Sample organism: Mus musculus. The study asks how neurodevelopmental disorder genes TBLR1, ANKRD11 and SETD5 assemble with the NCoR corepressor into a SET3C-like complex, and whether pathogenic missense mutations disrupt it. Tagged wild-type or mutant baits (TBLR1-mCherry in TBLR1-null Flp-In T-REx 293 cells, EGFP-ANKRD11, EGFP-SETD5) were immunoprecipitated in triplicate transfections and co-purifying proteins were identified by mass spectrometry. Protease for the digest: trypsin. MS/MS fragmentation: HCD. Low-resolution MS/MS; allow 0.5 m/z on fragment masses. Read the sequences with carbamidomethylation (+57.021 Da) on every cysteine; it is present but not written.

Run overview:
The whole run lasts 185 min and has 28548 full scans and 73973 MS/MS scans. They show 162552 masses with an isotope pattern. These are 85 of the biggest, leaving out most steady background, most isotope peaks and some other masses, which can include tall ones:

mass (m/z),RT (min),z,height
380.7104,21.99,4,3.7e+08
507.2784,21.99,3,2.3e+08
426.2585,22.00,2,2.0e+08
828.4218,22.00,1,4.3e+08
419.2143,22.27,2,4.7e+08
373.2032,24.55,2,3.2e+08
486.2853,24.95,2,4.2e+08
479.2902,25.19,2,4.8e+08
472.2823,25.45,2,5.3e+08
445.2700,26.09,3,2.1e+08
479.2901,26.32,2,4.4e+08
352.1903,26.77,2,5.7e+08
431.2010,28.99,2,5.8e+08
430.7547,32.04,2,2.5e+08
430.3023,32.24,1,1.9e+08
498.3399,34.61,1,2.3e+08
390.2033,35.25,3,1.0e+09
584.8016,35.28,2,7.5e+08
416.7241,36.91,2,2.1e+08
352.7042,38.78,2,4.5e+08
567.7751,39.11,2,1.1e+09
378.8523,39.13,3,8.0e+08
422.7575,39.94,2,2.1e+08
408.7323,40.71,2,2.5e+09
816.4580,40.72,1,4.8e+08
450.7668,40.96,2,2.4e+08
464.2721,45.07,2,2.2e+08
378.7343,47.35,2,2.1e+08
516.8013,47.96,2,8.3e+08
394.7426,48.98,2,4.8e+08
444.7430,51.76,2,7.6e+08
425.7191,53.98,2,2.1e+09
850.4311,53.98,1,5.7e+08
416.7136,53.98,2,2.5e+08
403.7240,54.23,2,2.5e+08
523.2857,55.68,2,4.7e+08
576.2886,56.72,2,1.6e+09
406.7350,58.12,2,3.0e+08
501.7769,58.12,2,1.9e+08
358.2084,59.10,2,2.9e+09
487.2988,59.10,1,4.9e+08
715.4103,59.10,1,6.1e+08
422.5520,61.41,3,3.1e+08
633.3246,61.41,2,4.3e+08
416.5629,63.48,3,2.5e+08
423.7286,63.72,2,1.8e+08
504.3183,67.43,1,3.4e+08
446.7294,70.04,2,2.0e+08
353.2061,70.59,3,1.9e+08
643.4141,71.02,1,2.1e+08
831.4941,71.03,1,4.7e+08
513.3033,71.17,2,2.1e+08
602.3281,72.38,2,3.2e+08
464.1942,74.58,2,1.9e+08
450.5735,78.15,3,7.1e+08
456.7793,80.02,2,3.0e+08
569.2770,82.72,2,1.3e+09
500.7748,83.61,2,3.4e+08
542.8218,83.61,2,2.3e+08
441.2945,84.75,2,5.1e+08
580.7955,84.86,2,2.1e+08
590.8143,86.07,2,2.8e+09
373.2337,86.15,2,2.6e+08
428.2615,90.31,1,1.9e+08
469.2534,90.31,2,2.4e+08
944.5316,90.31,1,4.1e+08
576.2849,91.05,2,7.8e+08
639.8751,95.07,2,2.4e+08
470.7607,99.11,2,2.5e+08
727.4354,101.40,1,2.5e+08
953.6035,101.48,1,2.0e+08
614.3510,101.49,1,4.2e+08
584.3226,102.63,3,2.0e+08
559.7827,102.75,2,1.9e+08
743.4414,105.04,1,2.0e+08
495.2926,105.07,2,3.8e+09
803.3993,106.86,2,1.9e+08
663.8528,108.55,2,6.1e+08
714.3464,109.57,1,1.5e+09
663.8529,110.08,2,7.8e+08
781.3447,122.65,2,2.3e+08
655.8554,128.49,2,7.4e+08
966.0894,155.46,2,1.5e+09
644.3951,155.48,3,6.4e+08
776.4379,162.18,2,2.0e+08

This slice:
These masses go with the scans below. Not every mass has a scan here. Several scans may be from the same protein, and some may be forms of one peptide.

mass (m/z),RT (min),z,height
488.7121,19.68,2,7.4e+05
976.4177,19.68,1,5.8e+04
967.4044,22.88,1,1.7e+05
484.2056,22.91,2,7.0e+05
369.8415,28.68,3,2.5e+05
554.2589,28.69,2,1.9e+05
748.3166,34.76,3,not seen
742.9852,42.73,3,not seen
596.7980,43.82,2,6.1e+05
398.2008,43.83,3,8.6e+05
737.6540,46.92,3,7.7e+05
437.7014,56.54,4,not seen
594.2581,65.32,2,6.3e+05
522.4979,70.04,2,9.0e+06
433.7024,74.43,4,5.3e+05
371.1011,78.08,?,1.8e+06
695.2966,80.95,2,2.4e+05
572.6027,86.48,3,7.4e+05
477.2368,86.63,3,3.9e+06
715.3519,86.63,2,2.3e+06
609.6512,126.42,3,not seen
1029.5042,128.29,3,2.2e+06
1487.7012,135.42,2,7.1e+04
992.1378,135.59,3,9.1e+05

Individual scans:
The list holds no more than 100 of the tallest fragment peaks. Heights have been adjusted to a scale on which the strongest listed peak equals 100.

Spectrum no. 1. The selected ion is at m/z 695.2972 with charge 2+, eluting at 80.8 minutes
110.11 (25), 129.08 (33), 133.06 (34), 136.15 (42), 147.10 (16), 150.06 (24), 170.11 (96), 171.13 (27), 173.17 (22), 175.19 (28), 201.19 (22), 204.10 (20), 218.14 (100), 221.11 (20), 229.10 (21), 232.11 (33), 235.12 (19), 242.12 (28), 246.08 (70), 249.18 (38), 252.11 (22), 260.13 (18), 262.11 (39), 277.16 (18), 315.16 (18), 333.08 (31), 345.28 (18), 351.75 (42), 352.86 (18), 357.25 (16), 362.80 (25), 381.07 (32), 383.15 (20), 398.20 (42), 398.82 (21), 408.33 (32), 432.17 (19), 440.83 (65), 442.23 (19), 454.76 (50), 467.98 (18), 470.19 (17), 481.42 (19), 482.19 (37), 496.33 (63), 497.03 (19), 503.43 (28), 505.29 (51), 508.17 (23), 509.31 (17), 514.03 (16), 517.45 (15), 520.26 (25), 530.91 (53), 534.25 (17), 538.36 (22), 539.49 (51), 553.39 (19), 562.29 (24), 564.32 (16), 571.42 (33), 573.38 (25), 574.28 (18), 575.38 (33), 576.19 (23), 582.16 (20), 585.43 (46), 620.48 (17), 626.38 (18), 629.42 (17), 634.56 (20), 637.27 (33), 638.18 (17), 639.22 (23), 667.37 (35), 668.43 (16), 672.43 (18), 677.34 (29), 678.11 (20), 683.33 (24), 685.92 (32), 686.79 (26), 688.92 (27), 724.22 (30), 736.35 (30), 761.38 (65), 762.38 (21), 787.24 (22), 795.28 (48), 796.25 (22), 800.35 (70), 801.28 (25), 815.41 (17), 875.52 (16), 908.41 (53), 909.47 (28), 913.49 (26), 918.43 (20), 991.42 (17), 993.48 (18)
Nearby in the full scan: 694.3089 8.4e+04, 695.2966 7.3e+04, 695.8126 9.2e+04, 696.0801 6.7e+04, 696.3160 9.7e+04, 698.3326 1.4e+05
Top candidate: NHMHFGAITCAM (confidence 99%)
Ion assignments:
m/z 110.11: imm(H)
m/z 150.06: y1
m/z 221.11: y2
m/z 235.12: b2-NH3
m/z 252.11: b2
m/z 381.07: y3
m/z 383.15: b3
m/z 482.19: y4
m/z 520.26: b4
m/z 639.22: a5
m/z 667.37: b5
m/z 668.43: b5 13C
m/z 724.22: b6
m/z 795.28: b7
m/z 796.25: b7 13C
m/z 908.41: b8
m/z 909.47: b8 13C
m/z 991.42: b9-H2O

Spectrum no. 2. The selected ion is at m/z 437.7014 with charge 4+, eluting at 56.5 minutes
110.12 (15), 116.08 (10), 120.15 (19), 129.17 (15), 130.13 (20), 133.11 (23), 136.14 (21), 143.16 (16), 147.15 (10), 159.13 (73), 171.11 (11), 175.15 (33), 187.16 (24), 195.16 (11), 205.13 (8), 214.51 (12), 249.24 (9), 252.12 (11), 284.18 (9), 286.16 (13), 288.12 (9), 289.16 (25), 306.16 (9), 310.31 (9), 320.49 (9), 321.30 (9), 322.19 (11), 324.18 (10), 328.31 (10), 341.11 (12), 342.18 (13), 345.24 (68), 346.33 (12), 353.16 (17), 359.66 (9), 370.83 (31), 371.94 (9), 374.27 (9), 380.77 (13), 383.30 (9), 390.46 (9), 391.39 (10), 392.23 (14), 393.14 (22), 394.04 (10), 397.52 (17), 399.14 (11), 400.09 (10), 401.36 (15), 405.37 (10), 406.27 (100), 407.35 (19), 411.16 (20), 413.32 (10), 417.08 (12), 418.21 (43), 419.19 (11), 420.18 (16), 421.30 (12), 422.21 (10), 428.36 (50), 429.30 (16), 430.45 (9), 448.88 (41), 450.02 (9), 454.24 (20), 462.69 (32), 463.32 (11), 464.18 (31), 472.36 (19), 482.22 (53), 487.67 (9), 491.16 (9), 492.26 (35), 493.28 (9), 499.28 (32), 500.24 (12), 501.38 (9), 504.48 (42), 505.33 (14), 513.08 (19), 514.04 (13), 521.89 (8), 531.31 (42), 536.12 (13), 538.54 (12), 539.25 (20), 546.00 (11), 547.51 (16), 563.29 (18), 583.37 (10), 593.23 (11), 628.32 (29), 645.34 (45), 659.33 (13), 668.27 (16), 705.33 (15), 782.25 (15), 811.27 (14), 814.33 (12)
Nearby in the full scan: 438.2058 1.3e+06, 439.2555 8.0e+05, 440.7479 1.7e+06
Top candidate: NHM[+15.9949]HFGAITCAM[+15.9949]GIR (confidence 99%)
Ion assignments:
m/z 110.12: imm(H)
m/z 120.15: imm(F)
m/z 175.15: y1
m/z 252.12: b2
m/z 288.12: y2
m/z 345.24: y3
m/z 370.83: b6++
m/z 399.14: b3
m/z 406.27: b7++
m/z 462.69: b8++
m/z 492.26: y4
m/z 493.28: y4 13C
m/z 504.48: b9-H2O++ or y9++
m/z 536.12: b4
m/z 563.29: y5
m/z 593.23: b10++
m/z 811.27: b7

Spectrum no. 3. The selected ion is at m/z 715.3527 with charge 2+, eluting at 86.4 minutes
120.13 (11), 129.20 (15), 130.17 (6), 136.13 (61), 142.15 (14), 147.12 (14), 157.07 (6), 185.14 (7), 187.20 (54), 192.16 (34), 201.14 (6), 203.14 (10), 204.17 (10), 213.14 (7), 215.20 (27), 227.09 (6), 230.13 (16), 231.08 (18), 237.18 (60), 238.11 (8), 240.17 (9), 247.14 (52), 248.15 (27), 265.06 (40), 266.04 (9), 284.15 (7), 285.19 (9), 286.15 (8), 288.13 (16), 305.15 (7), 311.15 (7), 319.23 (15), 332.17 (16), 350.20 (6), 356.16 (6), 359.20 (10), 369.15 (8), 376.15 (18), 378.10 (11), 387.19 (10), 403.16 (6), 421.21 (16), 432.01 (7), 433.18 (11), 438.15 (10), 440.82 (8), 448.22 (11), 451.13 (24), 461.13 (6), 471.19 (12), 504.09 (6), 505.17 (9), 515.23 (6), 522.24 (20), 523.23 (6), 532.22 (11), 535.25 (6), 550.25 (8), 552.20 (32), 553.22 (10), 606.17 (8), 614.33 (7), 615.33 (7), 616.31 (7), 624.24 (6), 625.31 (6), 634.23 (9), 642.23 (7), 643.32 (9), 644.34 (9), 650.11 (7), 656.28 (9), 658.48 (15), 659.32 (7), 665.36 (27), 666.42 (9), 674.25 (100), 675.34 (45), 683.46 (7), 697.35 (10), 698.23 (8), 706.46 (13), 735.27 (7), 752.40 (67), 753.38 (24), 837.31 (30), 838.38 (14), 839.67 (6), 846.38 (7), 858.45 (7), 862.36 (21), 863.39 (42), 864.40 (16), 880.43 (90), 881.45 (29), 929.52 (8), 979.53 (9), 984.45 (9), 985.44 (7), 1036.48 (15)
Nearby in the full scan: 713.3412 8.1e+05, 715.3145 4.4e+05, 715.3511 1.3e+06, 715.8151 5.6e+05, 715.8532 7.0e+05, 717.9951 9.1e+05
Top candidate: YTEGVQSLNW[+3.9949]TK (confidence 90%)
Ion assignments:
m/z 147.12: y1
m/z 230.13: y2-H2O
m/z 231.08: y2-NH3
m/z 237.18: a2
m/z 247.14: b2-H2O
m/z 248.15: y2
m/z 265.06: b2
m/z 376.15: b3-H2O
m/z 421.21: y3-NH3
m/z 433.18: b4-H2O
m/z 438.15: y3
m/z 440.82: y7++
m/z 451.13: b4
m/z 522.24: a5
m/z 532.22: b5-H2O
m/z 535.25: y4-NH3
m/z 550.25: b5
m/z 552.20: y4
m/z 553.22: y4 13C
m/z 665.36: y5
m/z 666.42: y5 13C
m/z 706.46: precursor-H2O++
m/z 735.27: y6-NH3
m/z 752.40: y6
m/z 753.38: y6 13C
m/z 863.39: y7-NH3
m/z 864.40: y7-NH3 13C
m/z 880.43: y7
m/z 881.45: y7 13C
m/z 979.53: y8
m/z 1036.48: y9

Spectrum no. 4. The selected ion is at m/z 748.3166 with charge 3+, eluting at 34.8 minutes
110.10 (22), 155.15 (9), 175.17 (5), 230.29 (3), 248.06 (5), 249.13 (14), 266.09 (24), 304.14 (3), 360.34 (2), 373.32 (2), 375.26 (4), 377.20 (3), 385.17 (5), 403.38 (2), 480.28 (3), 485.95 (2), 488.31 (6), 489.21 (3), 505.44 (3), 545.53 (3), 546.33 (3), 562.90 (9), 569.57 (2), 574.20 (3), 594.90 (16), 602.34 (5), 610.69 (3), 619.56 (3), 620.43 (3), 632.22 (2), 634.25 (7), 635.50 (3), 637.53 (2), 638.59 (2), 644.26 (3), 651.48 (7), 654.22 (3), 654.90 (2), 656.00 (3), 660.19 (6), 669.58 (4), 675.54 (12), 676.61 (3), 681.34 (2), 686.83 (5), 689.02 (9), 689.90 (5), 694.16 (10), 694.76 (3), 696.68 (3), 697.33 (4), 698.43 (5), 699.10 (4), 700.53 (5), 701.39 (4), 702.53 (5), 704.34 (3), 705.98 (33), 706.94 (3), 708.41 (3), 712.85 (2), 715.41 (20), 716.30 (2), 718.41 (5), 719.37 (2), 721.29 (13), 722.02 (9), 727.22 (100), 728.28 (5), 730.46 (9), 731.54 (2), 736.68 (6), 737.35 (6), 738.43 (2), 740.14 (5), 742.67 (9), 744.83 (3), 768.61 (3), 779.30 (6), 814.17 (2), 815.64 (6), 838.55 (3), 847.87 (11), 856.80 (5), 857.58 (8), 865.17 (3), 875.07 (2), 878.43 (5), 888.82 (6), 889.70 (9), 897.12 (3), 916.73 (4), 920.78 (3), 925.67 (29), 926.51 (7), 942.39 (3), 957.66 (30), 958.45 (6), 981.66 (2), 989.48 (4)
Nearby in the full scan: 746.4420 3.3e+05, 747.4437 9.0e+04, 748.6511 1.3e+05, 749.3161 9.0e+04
Top candidate: HQHM[+15.9949]HDRDDLYAEQM[+15.9949]ER (confidence 99%)
Ion assignments:
m/z 110.10: imm(H)
m/z 175.17: y1
m/z 249.13: b2-NH3
m/z 266.09: b2
m/z 304.14: y2
m/z 594.90: b9++
m/z 708.41: y5
m/z 721.29: y11++
m/z 742.67: precursor-H2O+++
m/z 779.30: y6
m/z 942.39: y7

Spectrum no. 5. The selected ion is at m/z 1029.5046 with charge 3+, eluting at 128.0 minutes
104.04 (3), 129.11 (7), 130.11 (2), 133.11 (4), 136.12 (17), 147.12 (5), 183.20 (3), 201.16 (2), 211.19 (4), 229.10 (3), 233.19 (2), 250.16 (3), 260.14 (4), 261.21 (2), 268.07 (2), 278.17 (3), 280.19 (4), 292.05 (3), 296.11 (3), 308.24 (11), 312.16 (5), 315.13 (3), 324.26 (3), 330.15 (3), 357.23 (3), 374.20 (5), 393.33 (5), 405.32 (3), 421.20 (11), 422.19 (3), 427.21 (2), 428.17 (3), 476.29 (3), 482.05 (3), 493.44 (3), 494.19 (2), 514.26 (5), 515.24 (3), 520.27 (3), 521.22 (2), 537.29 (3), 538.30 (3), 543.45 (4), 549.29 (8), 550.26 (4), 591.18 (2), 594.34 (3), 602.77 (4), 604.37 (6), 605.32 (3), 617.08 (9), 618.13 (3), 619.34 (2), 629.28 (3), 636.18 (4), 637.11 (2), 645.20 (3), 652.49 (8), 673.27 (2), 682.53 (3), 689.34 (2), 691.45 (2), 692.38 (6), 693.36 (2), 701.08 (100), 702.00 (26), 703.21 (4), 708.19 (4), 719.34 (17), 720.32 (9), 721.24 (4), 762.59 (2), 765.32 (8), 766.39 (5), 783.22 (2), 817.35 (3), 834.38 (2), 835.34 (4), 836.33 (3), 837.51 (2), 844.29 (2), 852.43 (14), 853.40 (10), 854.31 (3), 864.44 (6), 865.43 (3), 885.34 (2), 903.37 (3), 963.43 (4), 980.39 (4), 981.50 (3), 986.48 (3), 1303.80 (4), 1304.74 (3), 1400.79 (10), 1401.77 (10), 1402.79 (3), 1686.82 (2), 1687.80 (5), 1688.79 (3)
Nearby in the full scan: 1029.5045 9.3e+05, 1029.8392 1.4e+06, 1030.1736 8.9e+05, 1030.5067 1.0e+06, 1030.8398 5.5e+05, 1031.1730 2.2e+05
Top candidate: KYLAGADPSTVEMCYPPIIQSGGNYNLK (confidence 99%)
Ion assignments:
m/z 104.04: imm(M)
m/z 129.11: y1-H2O
m/z 136.12: imm(Y)
m/z 147.12: y1
m/z 260.14: y2
m/z 357.23: y3-NH3
m/z 374.20: y3
m/z 405.32: b3
m/z 476.29: b4
m/z 520.27: y4-NH3
m/z 537.29: y4
m/z 604.37: b6
m/z 617.08: b12++
m/z 701.08: y13++
m/z 719.34: b7
m/z 720.32: b7 13C
m/z 765.32: y7
m/z 766.39: y7 13C
m/z 834.38: y8-H2O
m/z 852.43: y8
m/z 853.40: y8 13C
m/z 903.37: b9
m/z 963.43: y9-NH3
m/z 980.39: y9
m/z 981.50: y9 13C
m/z 986.48: b10-H2O
m/z 1303.80: y12
m/z 1304.74: y12 13C
m/z 1400.79: y13
m/z 1401.77: y13 13C
m/z 1686.82: b15

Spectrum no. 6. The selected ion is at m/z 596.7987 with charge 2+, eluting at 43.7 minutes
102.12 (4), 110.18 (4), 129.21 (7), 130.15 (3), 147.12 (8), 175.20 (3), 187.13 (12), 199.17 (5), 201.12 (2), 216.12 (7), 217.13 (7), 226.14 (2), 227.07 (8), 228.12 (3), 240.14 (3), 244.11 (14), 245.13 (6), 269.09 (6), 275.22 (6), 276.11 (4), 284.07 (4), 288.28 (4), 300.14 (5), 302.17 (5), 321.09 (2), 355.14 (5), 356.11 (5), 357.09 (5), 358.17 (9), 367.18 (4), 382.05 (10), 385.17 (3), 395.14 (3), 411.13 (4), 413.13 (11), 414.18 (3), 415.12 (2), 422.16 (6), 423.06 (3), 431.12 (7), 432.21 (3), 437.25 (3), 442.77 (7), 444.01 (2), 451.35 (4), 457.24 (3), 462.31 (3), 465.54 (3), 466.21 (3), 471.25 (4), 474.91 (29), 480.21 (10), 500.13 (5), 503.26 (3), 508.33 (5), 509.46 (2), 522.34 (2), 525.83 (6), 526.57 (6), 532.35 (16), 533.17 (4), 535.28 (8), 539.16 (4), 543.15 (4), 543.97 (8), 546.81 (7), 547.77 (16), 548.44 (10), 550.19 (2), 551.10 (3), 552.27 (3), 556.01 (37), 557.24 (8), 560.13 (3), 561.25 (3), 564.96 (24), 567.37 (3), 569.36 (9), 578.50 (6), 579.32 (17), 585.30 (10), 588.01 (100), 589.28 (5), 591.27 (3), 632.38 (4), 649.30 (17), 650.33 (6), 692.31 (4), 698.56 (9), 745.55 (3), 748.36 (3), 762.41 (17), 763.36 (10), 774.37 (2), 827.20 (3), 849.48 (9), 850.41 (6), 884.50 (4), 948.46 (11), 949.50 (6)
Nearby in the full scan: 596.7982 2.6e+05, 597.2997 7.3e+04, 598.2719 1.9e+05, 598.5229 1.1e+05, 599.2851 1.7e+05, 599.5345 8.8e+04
Top candidate: EDGELNLM[+15.9949]KK (confidence 99%)
Ion assignments:
m/z 147.12: y1
m/z 227.07: b2-H2O
m/z 275.22: y2
m/z 284.07: b3-H2O
m/z 413.13: b4-H2O
m/z 414.18: b4-H2O 13C
m/z 422.16: y3
m/z 431.12: b4
m/z 474.91: y8++
m/z 532.35: y9++
m/z 535.28: y4
m/z 588.01: precursor-H2O++
m/z 649.30: y5
m/z 650.33: y5 13C
m/z 762.41: y6
m/z 763.36: y6 13C
m/z 948.46: y8
m/z 949.50: y8 13C

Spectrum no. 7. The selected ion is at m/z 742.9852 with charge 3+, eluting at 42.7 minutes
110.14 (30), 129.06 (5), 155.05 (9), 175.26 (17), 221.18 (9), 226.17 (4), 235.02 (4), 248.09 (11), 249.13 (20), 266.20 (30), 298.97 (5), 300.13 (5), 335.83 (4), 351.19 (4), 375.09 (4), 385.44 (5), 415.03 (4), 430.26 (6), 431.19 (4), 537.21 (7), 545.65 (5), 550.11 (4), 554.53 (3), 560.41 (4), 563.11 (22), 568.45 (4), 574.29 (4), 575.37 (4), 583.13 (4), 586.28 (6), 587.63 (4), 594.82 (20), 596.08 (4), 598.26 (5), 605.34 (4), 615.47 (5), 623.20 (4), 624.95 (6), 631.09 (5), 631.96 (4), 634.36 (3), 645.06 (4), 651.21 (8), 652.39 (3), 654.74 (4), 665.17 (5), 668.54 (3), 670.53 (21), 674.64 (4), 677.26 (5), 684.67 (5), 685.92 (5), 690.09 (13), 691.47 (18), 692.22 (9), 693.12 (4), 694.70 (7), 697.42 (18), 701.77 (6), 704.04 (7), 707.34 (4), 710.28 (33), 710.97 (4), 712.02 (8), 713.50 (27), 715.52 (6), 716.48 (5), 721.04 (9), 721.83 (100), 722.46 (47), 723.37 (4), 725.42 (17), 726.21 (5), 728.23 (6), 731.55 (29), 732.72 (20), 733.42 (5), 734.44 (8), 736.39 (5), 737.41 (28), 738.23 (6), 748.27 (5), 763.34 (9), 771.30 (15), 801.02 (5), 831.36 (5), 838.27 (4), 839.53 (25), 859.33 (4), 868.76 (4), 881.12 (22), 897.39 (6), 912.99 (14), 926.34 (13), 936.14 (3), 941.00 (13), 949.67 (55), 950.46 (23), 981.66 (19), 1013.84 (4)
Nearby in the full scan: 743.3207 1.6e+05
Relative to scan 4, the neutral mass is about 15.99 Da lighter. Recurring here: scan 4's b2, b9++ and y1. Moved by the same mass, divided by the ion's charge: that scan's y5 to 692.22, y6 to 763.34, y7 to 926.34, y11++ to 713.50.
Top candidate: HQHM[+15.9949]HDRDDLYAEQMER (confidence 99%)
Ion assignments:
m/z 110.14: imm(H)
m/z 175.26: y1
m/z 248.09: b2-H2O
m/z 249.13: b2-NH3
m/z 266.20: b2
m/z 563.11: y4
m/z 594.82: b9++
m/z 651.21: b10++
m/z 692.22: y5
m/z 693.12: y5 13C
m/z 697.42: y16+++
m/z 713.50: y11++
m/z 763.34: y6
m/z 771.30: y12++
m/z 839.53: y13++
m/z 912.99: y14++
m/z 926.34: y7
m/z 981.66: y15++

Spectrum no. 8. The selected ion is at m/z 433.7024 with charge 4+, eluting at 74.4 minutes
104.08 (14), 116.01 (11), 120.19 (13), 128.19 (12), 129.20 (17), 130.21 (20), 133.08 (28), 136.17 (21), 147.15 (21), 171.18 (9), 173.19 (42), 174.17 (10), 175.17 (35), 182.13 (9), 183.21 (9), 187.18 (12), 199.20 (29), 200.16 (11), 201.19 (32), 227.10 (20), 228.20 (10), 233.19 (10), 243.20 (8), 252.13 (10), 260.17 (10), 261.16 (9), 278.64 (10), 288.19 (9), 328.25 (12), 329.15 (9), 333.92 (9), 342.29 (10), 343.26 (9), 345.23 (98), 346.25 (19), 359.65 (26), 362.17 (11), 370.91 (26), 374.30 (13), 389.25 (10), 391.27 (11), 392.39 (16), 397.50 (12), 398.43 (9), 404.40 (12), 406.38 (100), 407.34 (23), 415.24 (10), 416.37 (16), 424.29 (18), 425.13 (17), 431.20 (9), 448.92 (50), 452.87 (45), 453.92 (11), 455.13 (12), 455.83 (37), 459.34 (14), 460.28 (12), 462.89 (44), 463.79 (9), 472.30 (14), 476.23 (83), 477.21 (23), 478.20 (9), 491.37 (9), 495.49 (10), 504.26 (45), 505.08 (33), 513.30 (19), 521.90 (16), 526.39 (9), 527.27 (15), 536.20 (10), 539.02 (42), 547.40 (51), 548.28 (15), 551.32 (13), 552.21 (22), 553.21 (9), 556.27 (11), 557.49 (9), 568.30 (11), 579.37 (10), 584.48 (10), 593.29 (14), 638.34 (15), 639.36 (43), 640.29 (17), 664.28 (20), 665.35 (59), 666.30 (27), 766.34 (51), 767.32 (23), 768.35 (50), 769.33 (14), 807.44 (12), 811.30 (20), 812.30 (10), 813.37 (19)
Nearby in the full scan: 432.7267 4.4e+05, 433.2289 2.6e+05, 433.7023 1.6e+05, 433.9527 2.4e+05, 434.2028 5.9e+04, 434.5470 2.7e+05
Compared with scan 2, the neutral mass is about 16.00 Da lighter. The peaks in common include that scan's b4, b7, b7++, b8++, b10++, y1, y2 and y3. Moved by the same mass: that scan's y4 to 476.23, y5 to 547.40.
Top candidate: NHM[+15.9949]HFGAITCAMGIR (confidence 99%)
Ion assignments:
m/z 104.08: imm(M)
m/z 120.19: imm(F)
m/z 173.19: y3++
m/z 175.17: y1
m/z 252.13: b2
m/z 288.19: y2
m/z 345.23: y3
m/z 406.38: b7++
m/z 462.89: b8++
m/z 476.23: y4
m/z 477.21: y4 13C
m/z 513.30: b9++
m/z 536.20: b4
m/z 547.40: y5
m/z 548.28: y5 13C
m/z 593.29: b10++
m/z 811.30: b7
m/z 812.30: b7 13C

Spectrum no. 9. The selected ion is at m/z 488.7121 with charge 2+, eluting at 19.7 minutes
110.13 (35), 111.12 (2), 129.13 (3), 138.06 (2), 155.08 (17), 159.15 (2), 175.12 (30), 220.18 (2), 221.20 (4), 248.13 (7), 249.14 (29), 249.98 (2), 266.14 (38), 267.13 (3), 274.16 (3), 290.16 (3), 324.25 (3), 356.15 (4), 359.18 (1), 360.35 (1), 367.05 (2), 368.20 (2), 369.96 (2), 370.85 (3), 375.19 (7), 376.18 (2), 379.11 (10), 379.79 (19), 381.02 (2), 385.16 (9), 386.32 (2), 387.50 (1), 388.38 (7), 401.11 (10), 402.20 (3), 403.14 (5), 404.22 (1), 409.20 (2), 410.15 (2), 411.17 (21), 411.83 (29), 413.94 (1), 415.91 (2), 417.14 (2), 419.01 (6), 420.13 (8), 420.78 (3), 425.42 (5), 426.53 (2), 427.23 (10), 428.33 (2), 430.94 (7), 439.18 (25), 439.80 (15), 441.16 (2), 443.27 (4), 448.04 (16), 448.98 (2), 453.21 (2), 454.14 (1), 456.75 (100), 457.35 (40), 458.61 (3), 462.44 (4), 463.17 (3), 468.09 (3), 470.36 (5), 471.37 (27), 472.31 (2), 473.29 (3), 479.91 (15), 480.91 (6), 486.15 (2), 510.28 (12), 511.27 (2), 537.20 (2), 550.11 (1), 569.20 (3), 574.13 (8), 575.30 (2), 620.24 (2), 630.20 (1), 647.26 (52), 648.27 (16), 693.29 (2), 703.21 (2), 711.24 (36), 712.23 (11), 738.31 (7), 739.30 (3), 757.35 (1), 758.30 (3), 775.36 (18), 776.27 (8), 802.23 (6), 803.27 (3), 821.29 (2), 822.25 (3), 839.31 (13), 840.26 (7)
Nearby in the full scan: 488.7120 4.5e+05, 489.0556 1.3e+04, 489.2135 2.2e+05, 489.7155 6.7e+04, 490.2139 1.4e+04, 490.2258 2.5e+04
Top candidate: HQHM[+15.9949]HDR (confidence 99%)
Ion assignments:
m/z 175.12: y1
m/z 248.13: b2-H2O
m/z 249.14: b2-NH3
m/z 266.14: b2
m/z 290.16: y2
m/z 375.19: a3
m/z 385.16: b3-H2O
m/z 386.32: b3-H2O 13C
m/z 403.14: b3
m/z 404.22: b3 13C
m/z 410.15: y3-NH3
m/z 411.17: y6-H2O++
m/z 427.23: y3
m/z 428.33: y3 13C
m/z 479.91: precursor-H2O++
m/z 574.13: y4
m/z 575.30: y4 13C
m/z 711.24: y5
m/z 712.23: y5 13C
m/z 802.23: b6
m/z 803.27: b6 13C
m/z 839.31: y6
m/z 840.26: y6 13C

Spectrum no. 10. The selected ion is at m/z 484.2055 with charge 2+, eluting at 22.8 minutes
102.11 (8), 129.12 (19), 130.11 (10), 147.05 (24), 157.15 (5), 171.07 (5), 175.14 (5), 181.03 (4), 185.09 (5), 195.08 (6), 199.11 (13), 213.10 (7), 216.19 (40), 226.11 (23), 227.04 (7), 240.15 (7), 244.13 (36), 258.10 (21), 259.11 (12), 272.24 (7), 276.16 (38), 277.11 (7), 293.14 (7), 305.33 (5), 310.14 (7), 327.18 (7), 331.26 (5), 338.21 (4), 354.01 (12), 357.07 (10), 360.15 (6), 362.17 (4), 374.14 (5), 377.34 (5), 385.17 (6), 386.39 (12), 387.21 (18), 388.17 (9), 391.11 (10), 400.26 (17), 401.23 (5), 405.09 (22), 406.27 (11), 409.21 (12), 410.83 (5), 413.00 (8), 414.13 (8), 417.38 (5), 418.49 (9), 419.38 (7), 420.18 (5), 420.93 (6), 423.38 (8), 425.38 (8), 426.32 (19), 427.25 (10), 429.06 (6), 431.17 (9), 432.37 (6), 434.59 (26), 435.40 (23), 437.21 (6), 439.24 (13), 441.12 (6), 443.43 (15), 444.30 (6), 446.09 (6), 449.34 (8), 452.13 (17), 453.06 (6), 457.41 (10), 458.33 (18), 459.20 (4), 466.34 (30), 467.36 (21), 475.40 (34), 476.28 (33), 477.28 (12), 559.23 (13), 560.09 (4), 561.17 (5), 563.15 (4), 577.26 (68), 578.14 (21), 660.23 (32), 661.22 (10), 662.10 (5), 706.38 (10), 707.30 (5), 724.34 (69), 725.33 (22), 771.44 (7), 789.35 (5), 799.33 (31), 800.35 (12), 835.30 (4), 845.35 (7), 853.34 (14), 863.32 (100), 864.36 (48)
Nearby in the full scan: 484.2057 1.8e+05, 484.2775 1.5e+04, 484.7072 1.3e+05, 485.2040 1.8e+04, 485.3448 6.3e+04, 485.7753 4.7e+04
Top candidate: NEM[+15.9949]TAEEK (confidence 99%)
Ion assignments:
m/z 129.12: y1-H2O
m/z 147.05: y1
m/z 216.19: a2
m/z 226.11: b2-H2O
m/z 244.13: b2
m/z 276.16: y2
m/z 374.14: b3-NH3
m/z 387.21: y3-H2O
m/z 391.11: b3
m/z 405.09: y3
m/z 475.40: precursor-H2O++
m/z 476.28: y4
m/z 477.28: y4 13C
m/z 563.15: b5
m/z 577.26: y5
m/z 578.14: y5 13C
m/z 724.34: y6
m/z 725.33: y6 13C
m/z 835.30: y7-H2O
m/z 853.34: y7

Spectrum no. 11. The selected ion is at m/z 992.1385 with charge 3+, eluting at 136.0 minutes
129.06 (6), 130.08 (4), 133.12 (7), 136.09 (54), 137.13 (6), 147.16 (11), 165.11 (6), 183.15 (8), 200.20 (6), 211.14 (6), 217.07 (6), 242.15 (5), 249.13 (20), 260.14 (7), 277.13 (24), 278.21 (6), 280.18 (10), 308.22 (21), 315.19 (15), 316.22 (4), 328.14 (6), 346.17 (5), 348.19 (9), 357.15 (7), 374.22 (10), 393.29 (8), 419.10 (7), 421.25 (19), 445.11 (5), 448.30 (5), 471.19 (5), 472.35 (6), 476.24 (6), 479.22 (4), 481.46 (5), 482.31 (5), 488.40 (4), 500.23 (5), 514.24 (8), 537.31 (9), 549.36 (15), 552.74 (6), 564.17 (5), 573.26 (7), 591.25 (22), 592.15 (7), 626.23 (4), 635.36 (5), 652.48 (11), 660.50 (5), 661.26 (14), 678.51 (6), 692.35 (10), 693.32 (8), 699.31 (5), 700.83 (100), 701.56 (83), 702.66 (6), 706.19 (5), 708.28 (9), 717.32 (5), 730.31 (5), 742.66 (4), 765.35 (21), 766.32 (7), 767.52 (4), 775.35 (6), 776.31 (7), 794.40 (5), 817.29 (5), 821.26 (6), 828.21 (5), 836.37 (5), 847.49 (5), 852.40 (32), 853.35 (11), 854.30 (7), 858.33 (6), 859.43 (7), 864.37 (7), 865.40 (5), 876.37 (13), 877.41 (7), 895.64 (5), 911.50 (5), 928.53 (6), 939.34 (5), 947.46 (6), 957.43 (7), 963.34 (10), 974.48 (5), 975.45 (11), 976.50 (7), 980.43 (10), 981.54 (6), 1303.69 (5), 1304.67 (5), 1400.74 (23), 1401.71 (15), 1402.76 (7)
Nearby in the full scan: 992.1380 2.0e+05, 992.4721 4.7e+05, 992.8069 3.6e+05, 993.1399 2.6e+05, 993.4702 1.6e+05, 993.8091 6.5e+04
Against scan 5, the neutral mass is about 112.10 Da lighter. Shared peaks include scan 5's y3, y4, y7, y8, y9, y12, y13 and y13++.
Top candidate: YLAGADPSTVEM[+15.9949]CYPPIIQSGGNYNLK (confidence 99%)
Ion assignments:
m/z 129.06: y1-H2O
m/z 136.09: imm(Y)
m/z 147.16: y1
m/z 242.15: y2-H2O
m/z 249.13: a2
m/z 260.14: y2
m/z 277.13: b2
m/z 348.19: b3
m/z 357.15: y3-NH3
m/z 374.22: y3
m/z 476.24: b5
m/z 537.31: y4
m/z 573.26: b6-H2O
m/z 591.25: b6
m/z 592.15: b6 13C
m/z 652.48: y12++
m/z 692.35: y13-NH3++ or y13-H2O++
m/z 700.83: y13++
m/z 708.28: y6
m/z 765.35: y7
m/z 766.32: y7 13C
m/z 775.35: b8
m/z 836.37: b15++
m/z 852.40: y8
m/z 853.35: y8 13C
m/z 858.33: b9-H2O
m/z 876.37: b9
m/z 877.41: b9 13C
m/z 957.43: b10-H2O
m/z 963.34: y9-NH3
m/z 975.45: b10
m/z 976.50: b10 13C
m/z 980.43: y9
m/z 981.54: y9 13C
m/z 1303.69: y12
m/z 1304.67: y12 13C
m/z 1400.74: y13
m/z 1401.71: y13 13C

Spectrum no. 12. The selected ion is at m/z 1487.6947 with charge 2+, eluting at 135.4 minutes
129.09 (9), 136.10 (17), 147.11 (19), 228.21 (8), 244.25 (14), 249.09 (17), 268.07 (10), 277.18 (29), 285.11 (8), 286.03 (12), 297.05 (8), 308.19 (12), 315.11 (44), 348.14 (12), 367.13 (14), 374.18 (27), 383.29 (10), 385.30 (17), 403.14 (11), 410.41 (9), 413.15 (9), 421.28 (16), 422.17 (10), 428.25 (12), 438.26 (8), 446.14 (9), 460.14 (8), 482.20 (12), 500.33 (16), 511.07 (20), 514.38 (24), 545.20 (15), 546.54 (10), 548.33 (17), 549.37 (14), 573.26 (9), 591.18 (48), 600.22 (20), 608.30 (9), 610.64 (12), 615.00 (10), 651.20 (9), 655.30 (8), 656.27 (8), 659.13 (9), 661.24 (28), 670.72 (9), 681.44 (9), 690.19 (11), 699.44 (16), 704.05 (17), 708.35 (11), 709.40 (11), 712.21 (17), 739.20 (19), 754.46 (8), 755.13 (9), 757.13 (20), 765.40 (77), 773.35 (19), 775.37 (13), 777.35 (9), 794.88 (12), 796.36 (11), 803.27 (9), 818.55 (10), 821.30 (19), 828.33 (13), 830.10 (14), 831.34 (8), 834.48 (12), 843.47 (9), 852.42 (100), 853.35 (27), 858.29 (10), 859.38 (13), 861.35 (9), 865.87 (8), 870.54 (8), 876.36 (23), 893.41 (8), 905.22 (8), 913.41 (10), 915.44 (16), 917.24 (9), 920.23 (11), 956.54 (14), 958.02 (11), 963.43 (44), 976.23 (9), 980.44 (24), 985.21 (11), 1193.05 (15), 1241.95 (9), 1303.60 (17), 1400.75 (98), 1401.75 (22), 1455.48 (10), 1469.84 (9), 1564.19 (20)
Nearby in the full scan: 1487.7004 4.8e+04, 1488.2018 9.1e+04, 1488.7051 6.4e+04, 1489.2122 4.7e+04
The same neutral mass as scan 11, in a different charge state. The peaks in common include that scan's y1, y3, y6, y7, y8, y9, y12 and y13.
Top candidate: YLAGADPSTVEM[+15.9949]CYPPIIQSGGNYNLK (confidence 90%)
Ion assignments:
m/z 129.09: y1-H2O
m/z 147.11: y1
m/z 249.09: a2
m/z 277.18: b2
m/z 348.14: b3
m/z 374.18: y3
m/z 573.26: b6-H2O
m/z 591.18: b6
m/z 651.20: y5
m/z 708.35: y6
m/z 765.40: y7
m/z 775.37: b8
m/z 852.42: y8
m/z 853.35: y8 13C
m/z 876.36: b9
m/z 963.43: y9-NH3
m/z 980.44: y9
m/z 1303.60: y12
m/z 1400.75: y13
m/z 1401.75: y13 13C

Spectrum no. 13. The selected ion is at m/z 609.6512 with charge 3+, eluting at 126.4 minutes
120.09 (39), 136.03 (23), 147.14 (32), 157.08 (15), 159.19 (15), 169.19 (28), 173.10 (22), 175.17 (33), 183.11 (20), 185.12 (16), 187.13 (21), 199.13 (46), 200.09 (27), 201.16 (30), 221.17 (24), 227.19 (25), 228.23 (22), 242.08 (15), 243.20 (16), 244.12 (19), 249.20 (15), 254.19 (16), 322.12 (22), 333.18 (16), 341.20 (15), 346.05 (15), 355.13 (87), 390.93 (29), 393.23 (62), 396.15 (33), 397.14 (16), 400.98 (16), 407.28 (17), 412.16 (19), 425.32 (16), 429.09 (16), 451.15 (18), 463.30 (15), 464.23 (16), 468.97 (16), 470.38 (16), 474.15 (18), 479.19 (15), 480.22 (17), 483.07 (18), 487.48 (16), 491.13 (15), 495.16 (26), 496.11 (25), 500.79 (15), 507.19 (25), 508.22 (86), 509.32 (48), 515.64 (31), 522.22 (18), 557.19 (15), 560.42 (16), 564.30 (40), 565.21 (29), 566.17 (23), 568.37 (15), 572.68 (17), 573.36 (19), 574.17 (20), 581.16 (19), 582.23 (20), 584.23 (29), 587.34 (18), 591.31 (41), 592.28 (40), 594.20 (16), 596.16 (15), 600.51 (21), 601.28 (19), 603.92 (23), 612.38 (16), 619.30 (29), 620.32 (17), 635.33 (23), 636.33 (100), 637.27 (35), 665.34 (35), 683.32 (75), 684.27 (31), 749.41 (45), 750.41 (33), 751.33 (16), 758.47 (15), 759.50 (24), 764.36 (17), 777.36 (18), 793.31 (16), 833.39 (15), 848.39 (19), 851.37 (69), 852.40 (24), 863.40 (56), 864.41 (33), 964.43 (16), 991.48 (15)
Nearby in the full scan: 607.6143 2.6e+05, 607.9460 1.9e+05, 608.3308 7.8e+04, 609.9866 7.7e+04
Top candidate: APGEQTVPALNLQN[+0.9840]AFR (confidence 90%); alternatively APGEQTVPALNLQ[+0.9840]NAFR (confidence 5%)
These differ only in where the modification sits.
Ion assignments for the first candidate:
m/z 120.09: imm(F)
m/z 157.08: y1-H2O
m/z 175.17: y1
m/z 322.12: y2
m/z 355.13: b4
m/z 390.93: b8++
m/z 393.23: y3
m/z 508.22: y4
m/z 584.23: b6
m/z 619.30: y5-NH3
m/z 636.33: y5
m/z 637.27: y5 13C
m/z 665.34: b7-H2O
m/z 683.32: b7
m/z 684.27: b7 13C
m/z 749.41: y6
m/z 833.39: b9-H2O
m/z 851.37: b9
m/z 852.40: b9 13C
m/z 863.40: y7
m/z 864.41: y7 13C
m/z 964.43: b10

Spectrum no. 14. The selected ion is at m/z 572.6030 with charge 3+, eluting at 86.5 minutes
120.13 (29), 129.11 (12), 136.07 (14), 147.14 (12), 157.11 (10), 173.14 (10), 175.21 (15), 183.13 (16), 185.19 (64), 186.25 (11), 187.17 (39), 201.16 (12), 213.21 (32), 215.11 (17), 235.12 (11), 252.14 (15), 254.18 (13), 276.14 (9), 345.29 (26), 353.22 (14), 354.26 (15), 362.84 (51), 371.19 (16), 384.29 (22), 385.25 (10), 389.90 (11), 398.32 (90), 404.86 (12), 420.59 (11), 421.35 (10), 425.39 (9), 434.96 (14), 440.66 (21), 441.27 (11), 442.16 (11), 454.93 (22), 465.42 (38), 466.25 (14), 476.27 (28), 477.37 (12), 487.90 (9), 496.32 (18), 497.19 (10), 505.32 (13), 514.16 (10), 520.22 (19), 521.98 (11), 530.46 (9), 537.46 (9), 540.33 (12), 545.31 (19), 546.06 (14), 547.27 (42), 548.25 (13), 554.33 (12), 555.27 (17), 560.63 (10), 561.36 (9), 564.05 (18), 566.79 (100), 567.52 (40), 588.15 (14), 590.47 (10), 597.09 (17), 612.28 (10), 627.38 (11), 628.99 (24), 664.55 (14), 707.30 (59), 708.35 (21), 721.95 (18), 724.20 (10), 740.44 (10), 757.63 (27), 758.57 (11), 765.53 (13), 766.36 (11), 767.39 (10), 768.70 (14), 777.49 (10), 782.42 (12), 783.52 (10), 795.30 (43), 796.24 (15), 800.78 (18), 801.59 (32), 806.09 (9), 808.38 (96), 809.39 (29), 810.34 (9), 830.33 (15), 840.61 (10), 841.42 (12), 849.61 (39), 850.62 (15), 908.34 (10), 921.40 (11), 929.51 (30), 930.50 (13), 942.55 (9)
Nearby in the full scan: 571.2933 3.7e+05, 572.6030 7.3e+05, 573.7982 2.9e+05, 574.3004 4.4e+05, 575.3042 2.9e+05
Relative to scan 8, this peptide measures about 15.99 Da lighter. Shared peaks include that scan's b2, y3, y4 and y5. Moved by the same mass, divided by the ion's charge: that scan's b4 to 520.22, b7 to 795.30, b7++ to 398.32, b8++ to 454.93, b9++ to 505.32.
Top candidate: NHMHFGAITCAMGIR (confidence 99%)
Ion assignments:
m/z 120.13: imm(F)
m/z 157.11: y1-H2O
m/z 252.14: b2
m/z 345.29: y3
m/z 362.84: b6++
m/z 398.32: b7++
m/z 404.86: y7++
m/z 454.93: b8++
m/z 476.27: y4
m/z 477.37: y4 13C
m/z 505.32: b9++
m/z 520.22: b4
m/z 547.27: y5
m/z 548.25: y5 13C
m/z 566.79: precursor-H2O+++
m/z 707.30: y6
m/z 708.35: y6 13C
m/z 724.20: b6
m/z 795.30: b7
m/z 796.24: b7 13C
m/z 801.59: y14++
m/z 808.38: y7
m/z 809.39: y7 13C
m/z 908.34: b8
m/z 921.40: y8

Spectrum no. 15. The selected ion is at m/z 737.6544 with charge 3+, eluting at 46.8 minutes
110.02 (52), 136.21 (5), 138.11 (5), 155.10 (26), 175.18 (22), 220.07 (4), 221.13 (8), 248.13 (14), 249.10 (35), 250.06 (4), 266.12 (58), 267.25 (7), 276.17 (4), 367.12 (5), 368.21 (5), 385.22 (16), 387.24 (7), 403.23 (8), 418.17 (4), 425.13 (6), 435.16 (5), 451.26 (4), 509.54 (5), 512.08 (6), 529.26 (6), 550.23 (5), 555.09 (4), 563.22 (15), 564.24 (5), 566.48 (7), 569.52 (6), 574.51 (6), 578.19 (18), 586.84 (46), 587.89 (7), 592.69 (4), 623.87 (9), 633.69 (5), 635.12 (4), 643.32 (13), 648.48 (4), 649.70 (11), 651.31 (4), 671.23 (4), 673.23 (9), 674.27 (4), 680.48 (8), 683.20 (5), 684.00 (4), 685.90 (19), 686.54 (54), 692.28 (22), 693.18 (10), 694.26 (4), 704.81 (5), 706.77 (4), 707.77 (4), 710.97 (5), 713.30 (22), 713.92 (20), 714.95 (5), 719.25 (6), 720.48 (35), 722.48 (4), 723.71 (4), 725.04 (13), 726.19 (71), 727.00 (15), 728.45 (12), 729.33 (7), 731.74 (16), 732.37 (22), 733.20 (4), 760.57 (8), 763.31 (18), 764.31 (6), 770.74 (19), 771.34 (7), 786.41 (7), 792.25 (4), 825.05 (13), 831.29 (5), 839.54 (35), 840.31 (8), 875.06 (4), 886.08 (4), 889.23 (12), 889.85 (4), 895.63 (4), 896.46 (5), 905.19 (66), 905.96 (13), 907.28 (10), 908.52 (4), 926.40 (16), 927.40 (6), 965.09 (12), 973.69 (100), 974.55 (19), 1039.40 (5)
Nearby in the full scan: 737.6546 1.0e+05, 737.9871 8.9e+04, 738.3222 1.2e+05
Relative to scan 7, the neutral mass is about 15.99 Da lighter. Shared peaks include scan 7's b2, y1, y4, y5, y6, y7, y11++ and y13++. Moved by the same mass, divided by the ion's charge: that scan's b9++ to 586.84, y14++ to 905.19, y15++ to 973.69.
Top candidate: HQHMHDRDDLYAEQMER (confidence 99%)
Ion assignments:
m/z 110.02: imm(H)
m/z 175.18: y1
m/z 248.13: b2-H2O
m/z 249.10: b2-NH3
m/z 266.12: b2
m/z 403.23: b3
m/z 418.17: y3-NH3
m/z 435.16: y3
m/z 529.26: b8++
m/z 563.22: y4
m/z 564.24: y4 13C
m/z 586.84: b9++
m/z 643.32: b10++ or a5
m/z 671.23: b5
m/z 692.28: y5
m/z 693.18: y5 13C
m/z 713.30: y11++
m/z 725.04: b11++
m/z 731.74: precursor-H2O+++
m/z 760.57: b12++
m/z 763.31: y6
m/z 764.31: y6 13C
m/z 770.74: y12++
m/z 786.41: b6
m/z 825.05: b13++
m/z 839.54: y13++
m/z 889.23: b14++
m/z 905.19: y14++
m/z 926.40: y7
m/z 927.40: y7 13C
m/z 973.69: y15++

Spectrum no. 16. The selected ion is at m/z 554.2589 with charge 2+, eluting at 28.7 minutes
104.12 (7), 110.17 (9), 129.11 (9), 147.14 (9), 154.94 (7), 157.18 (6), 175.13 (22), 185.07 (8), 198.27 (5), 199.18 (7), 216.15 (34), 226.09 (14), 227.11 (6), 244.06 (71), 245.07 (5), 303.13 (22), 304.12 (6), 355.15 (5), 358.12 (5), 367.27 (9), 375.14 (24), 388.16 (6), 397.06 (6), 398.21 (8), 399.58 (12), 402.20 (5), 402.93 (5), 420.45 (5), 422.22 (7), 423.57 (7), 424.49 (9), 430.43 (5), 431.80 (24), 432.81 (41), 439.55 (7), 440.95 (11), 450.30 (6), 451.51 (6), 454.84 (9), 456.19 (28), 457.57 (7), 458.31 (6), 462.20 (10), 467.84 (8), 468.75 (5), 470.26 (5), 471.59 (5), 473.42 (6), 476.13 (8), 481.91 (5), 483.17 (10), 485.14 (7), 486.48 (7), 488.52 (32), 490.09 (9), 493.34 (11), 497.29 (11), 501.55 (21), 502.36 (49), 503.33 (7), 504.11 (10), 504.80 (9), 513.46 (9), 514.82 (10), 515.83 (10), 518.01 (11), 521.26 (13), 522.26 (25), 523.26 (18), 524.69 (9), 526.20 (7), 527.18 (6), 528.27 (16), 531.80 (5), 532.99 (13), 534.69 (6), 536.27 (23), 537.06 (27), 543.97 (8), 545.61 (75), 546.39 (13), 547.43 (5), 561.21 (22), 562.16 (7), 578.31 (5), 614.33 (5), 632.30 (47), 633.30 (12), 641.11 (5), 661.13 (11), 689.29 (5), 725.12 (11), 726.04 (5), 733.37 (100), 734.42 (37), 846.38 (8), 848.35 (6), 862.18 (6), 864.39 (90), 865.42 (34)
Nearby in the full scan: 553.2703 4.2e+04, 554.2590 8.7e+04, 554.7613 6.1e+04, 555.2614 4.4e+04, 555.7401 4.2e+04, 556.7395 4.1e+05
Top candidate: NEMTAEEKR (confidence 99%)
Ion assignments:
m/z 104.12: imm(M)
m/z 157.18: y1-H2O
m/z 175.13: y1
m/z 216.15: a2
m/z 226.09: b2-H2O
m/z 244.06: b2
m/z 303.13: y2
m/z 358.12: b3-NH3
m/z 367.27: y6++
m/z 375.14: b3
m/z 432.81: y7++
m/z 476.13: b4
m/z 497.29: y8++
m/z 545.61: precursor-H2O++
m/z 561.21: y4
m/z 562.16: y4 13C
m/z 614.33: y5-H2O
m/z 632.30: y5
m/z 633.30: y5 13C
m/z 733.37: y6
m/z 734.42: y6 13C
m/z 846.38: y7-H2O
m/z 864.39: y7
m/z 865.42: y7 13C

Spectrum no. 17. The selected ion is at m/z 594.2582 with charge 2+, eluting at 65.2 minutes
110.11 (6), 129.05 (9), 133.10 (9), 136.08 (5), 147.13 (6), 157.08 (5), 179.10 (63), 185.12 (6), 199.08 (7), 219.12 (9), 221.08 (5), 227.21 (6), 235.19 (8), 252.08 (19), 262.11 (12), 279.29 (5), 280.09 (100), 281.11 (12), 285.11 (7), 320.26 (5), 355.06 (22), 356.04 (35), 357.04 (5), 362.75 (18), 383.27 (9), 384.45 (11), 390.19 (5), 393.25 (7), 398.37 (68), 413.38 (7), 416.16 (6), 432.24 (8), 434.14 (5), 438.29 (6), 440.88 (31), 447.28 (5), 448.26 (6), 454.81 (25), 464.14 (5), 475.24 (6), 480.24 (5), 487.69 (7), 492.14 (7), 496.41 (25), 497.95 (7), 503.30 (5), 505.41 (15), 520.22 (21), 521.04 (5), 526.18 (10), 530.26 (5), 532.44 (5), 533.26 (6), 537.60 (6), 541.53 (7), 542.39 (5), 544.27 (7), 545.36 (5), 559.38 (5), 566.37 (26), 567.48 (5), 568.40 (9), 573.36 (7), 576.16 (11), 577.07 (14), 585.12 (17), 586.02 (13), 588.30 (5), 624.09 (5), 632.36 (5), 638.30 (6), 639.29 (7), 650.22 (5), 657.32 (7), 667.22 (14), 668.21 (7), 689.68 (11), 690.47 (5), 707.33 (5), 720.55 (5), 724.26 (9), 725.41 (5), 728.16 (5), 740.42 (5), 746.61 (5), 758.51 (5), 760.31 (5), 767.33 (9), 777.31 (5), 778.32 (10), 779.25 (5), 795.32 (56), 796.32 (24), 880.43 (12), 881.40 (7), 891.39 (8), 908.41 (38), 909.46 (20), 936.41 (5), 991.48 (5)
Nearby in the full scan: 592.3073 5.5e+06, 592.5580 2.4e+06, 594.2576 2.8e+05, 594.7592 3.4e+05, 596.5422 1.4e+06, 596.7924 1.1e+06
Relative to scan 1, this peptide measures about 202.08 Da lighter. Shared peaks include that scan's b2, b3, b4, b5, b6, b7 and b8. Moved by the same mass: scan 1's y3 to 179.10 (y1 here), y4 to 280.09 (y2 here).
Top candidate: NHMHFGAITC (confidence 99%)
Ion assignments:
m/z 110.11: imm(H)
m/z 179.10: y1
m/z 252.08: b2
m/z 262.11: y2-H2O
m/z 280.09: y2
m/z 355.06: a3
m/z 362.75: b6++
m/z 383.27: b3
m/z 393.25: y3
m/z 398.37: b7++
m/z 454.81: b8++
m/z 464.14: y4
m/z 492.14: a4
m/z 505.41: b9++
m/z 520.22: b4
m/z 521.04: b4 13C
m/z 585.12: precursor-H2O++
m/z 639.29: a5
m/z 667.22: b5
m/z 707.33: b6-NH3
m/z 724.26: b6
m/z 725.41: b6 13C
m/z 767.33: a7
m/z 777.31: b7-H2O
m/z 778.32: b7-NH3
m/z 779.25: b7-NH3 13C
m/z 795.32: b7
m/z 796.32: b7 13C
m/z 880.43: a8
m/z 891.39: b8-NH3
m/z 908.41: b8
m/z 909.46: b8 13C
m/z 936.41: y8
m/z 991.48: b9-H2O

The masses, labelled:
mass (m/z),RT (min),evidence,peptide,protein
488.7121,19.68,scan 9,HQHM[+15.9949]HDR,Supt16h
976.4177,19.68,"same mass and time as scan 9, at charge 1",HQHM[+15.9949]HDR,Supt16h
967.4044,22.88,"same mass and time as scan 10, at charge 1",NEM[+15.9949]TAEEK,Supt16h
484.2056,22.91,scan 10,NEM[+15.9949]TAEEK,Supt16h
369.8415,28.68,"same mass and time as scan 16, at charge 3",NEMTAEEKR,Supt16h
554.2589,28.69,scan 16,NEMTAEEKR,Supt16h
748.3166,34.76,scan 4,HQHM[+15.9949]HDRDDLYAEQM[+15.9949]ER,Supt16h
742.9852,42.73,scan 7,HQHM[+15.9949]HDRDDLYAEQMER,Supt16h
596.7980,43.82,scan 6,EDGELNLM[+15.9949]KK,Supt16h
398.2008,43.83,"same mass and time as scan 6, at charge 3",EDGELNLM[+15.9949]KK,Supt16h
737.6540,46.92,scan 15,HQHMHDRDDLYAEQMER,Supt16h
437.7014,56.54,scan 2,NHM[+15.9949]HFGAITCAM[+15.9949]GIR,Supt16h
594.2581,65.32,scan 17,NHMHFGAITC,Supt16h
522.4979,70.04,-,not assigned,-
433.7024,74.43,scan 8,NHM[+15.9949]HFGAITCAMGIR,Supt16h
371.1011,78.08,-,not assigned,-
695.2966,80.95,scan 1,NHMHFGAITCAM,Supt16h
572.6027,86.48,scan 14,NHMHFGAITCAMGIR,Supt16h
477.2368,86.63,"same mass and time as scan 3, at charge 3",YTEGVQSLNW[+3.9949]TK,Supt16h
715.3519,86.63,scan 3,YTEGVQSLNW[+3.9949]TK,Supt16h
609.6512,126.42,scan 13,APGEQTVPALNLQN[+0.9840]AFR (site uncertain),Supt16h
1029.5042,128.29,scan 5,KYLAGADPSTVEMCYPPIIQSGGNYNLK,Supt16h
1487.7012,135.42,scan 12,YLAGADPSTVEM[+15.9949]CYPPIIQSGGNYNLK,Supt16h
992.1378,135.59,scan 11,YLAGADPSTVEM[+15.9949]CYPPIIQSGGNYNLK,Supt16h

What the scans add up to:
- Scans 1, 2, 3, 4, 5, 6, 7, 8, 9, 10, 11, 12, 13, 14, 15, 16 and 17: 12 peptides of FACT complex subunit SPT16 (Supt16h, Q920B9). These scans cover residues 176-185, 229-256, 264-278, 466-474, 607-623, 754-770 and 893-904 of its 1047 residues.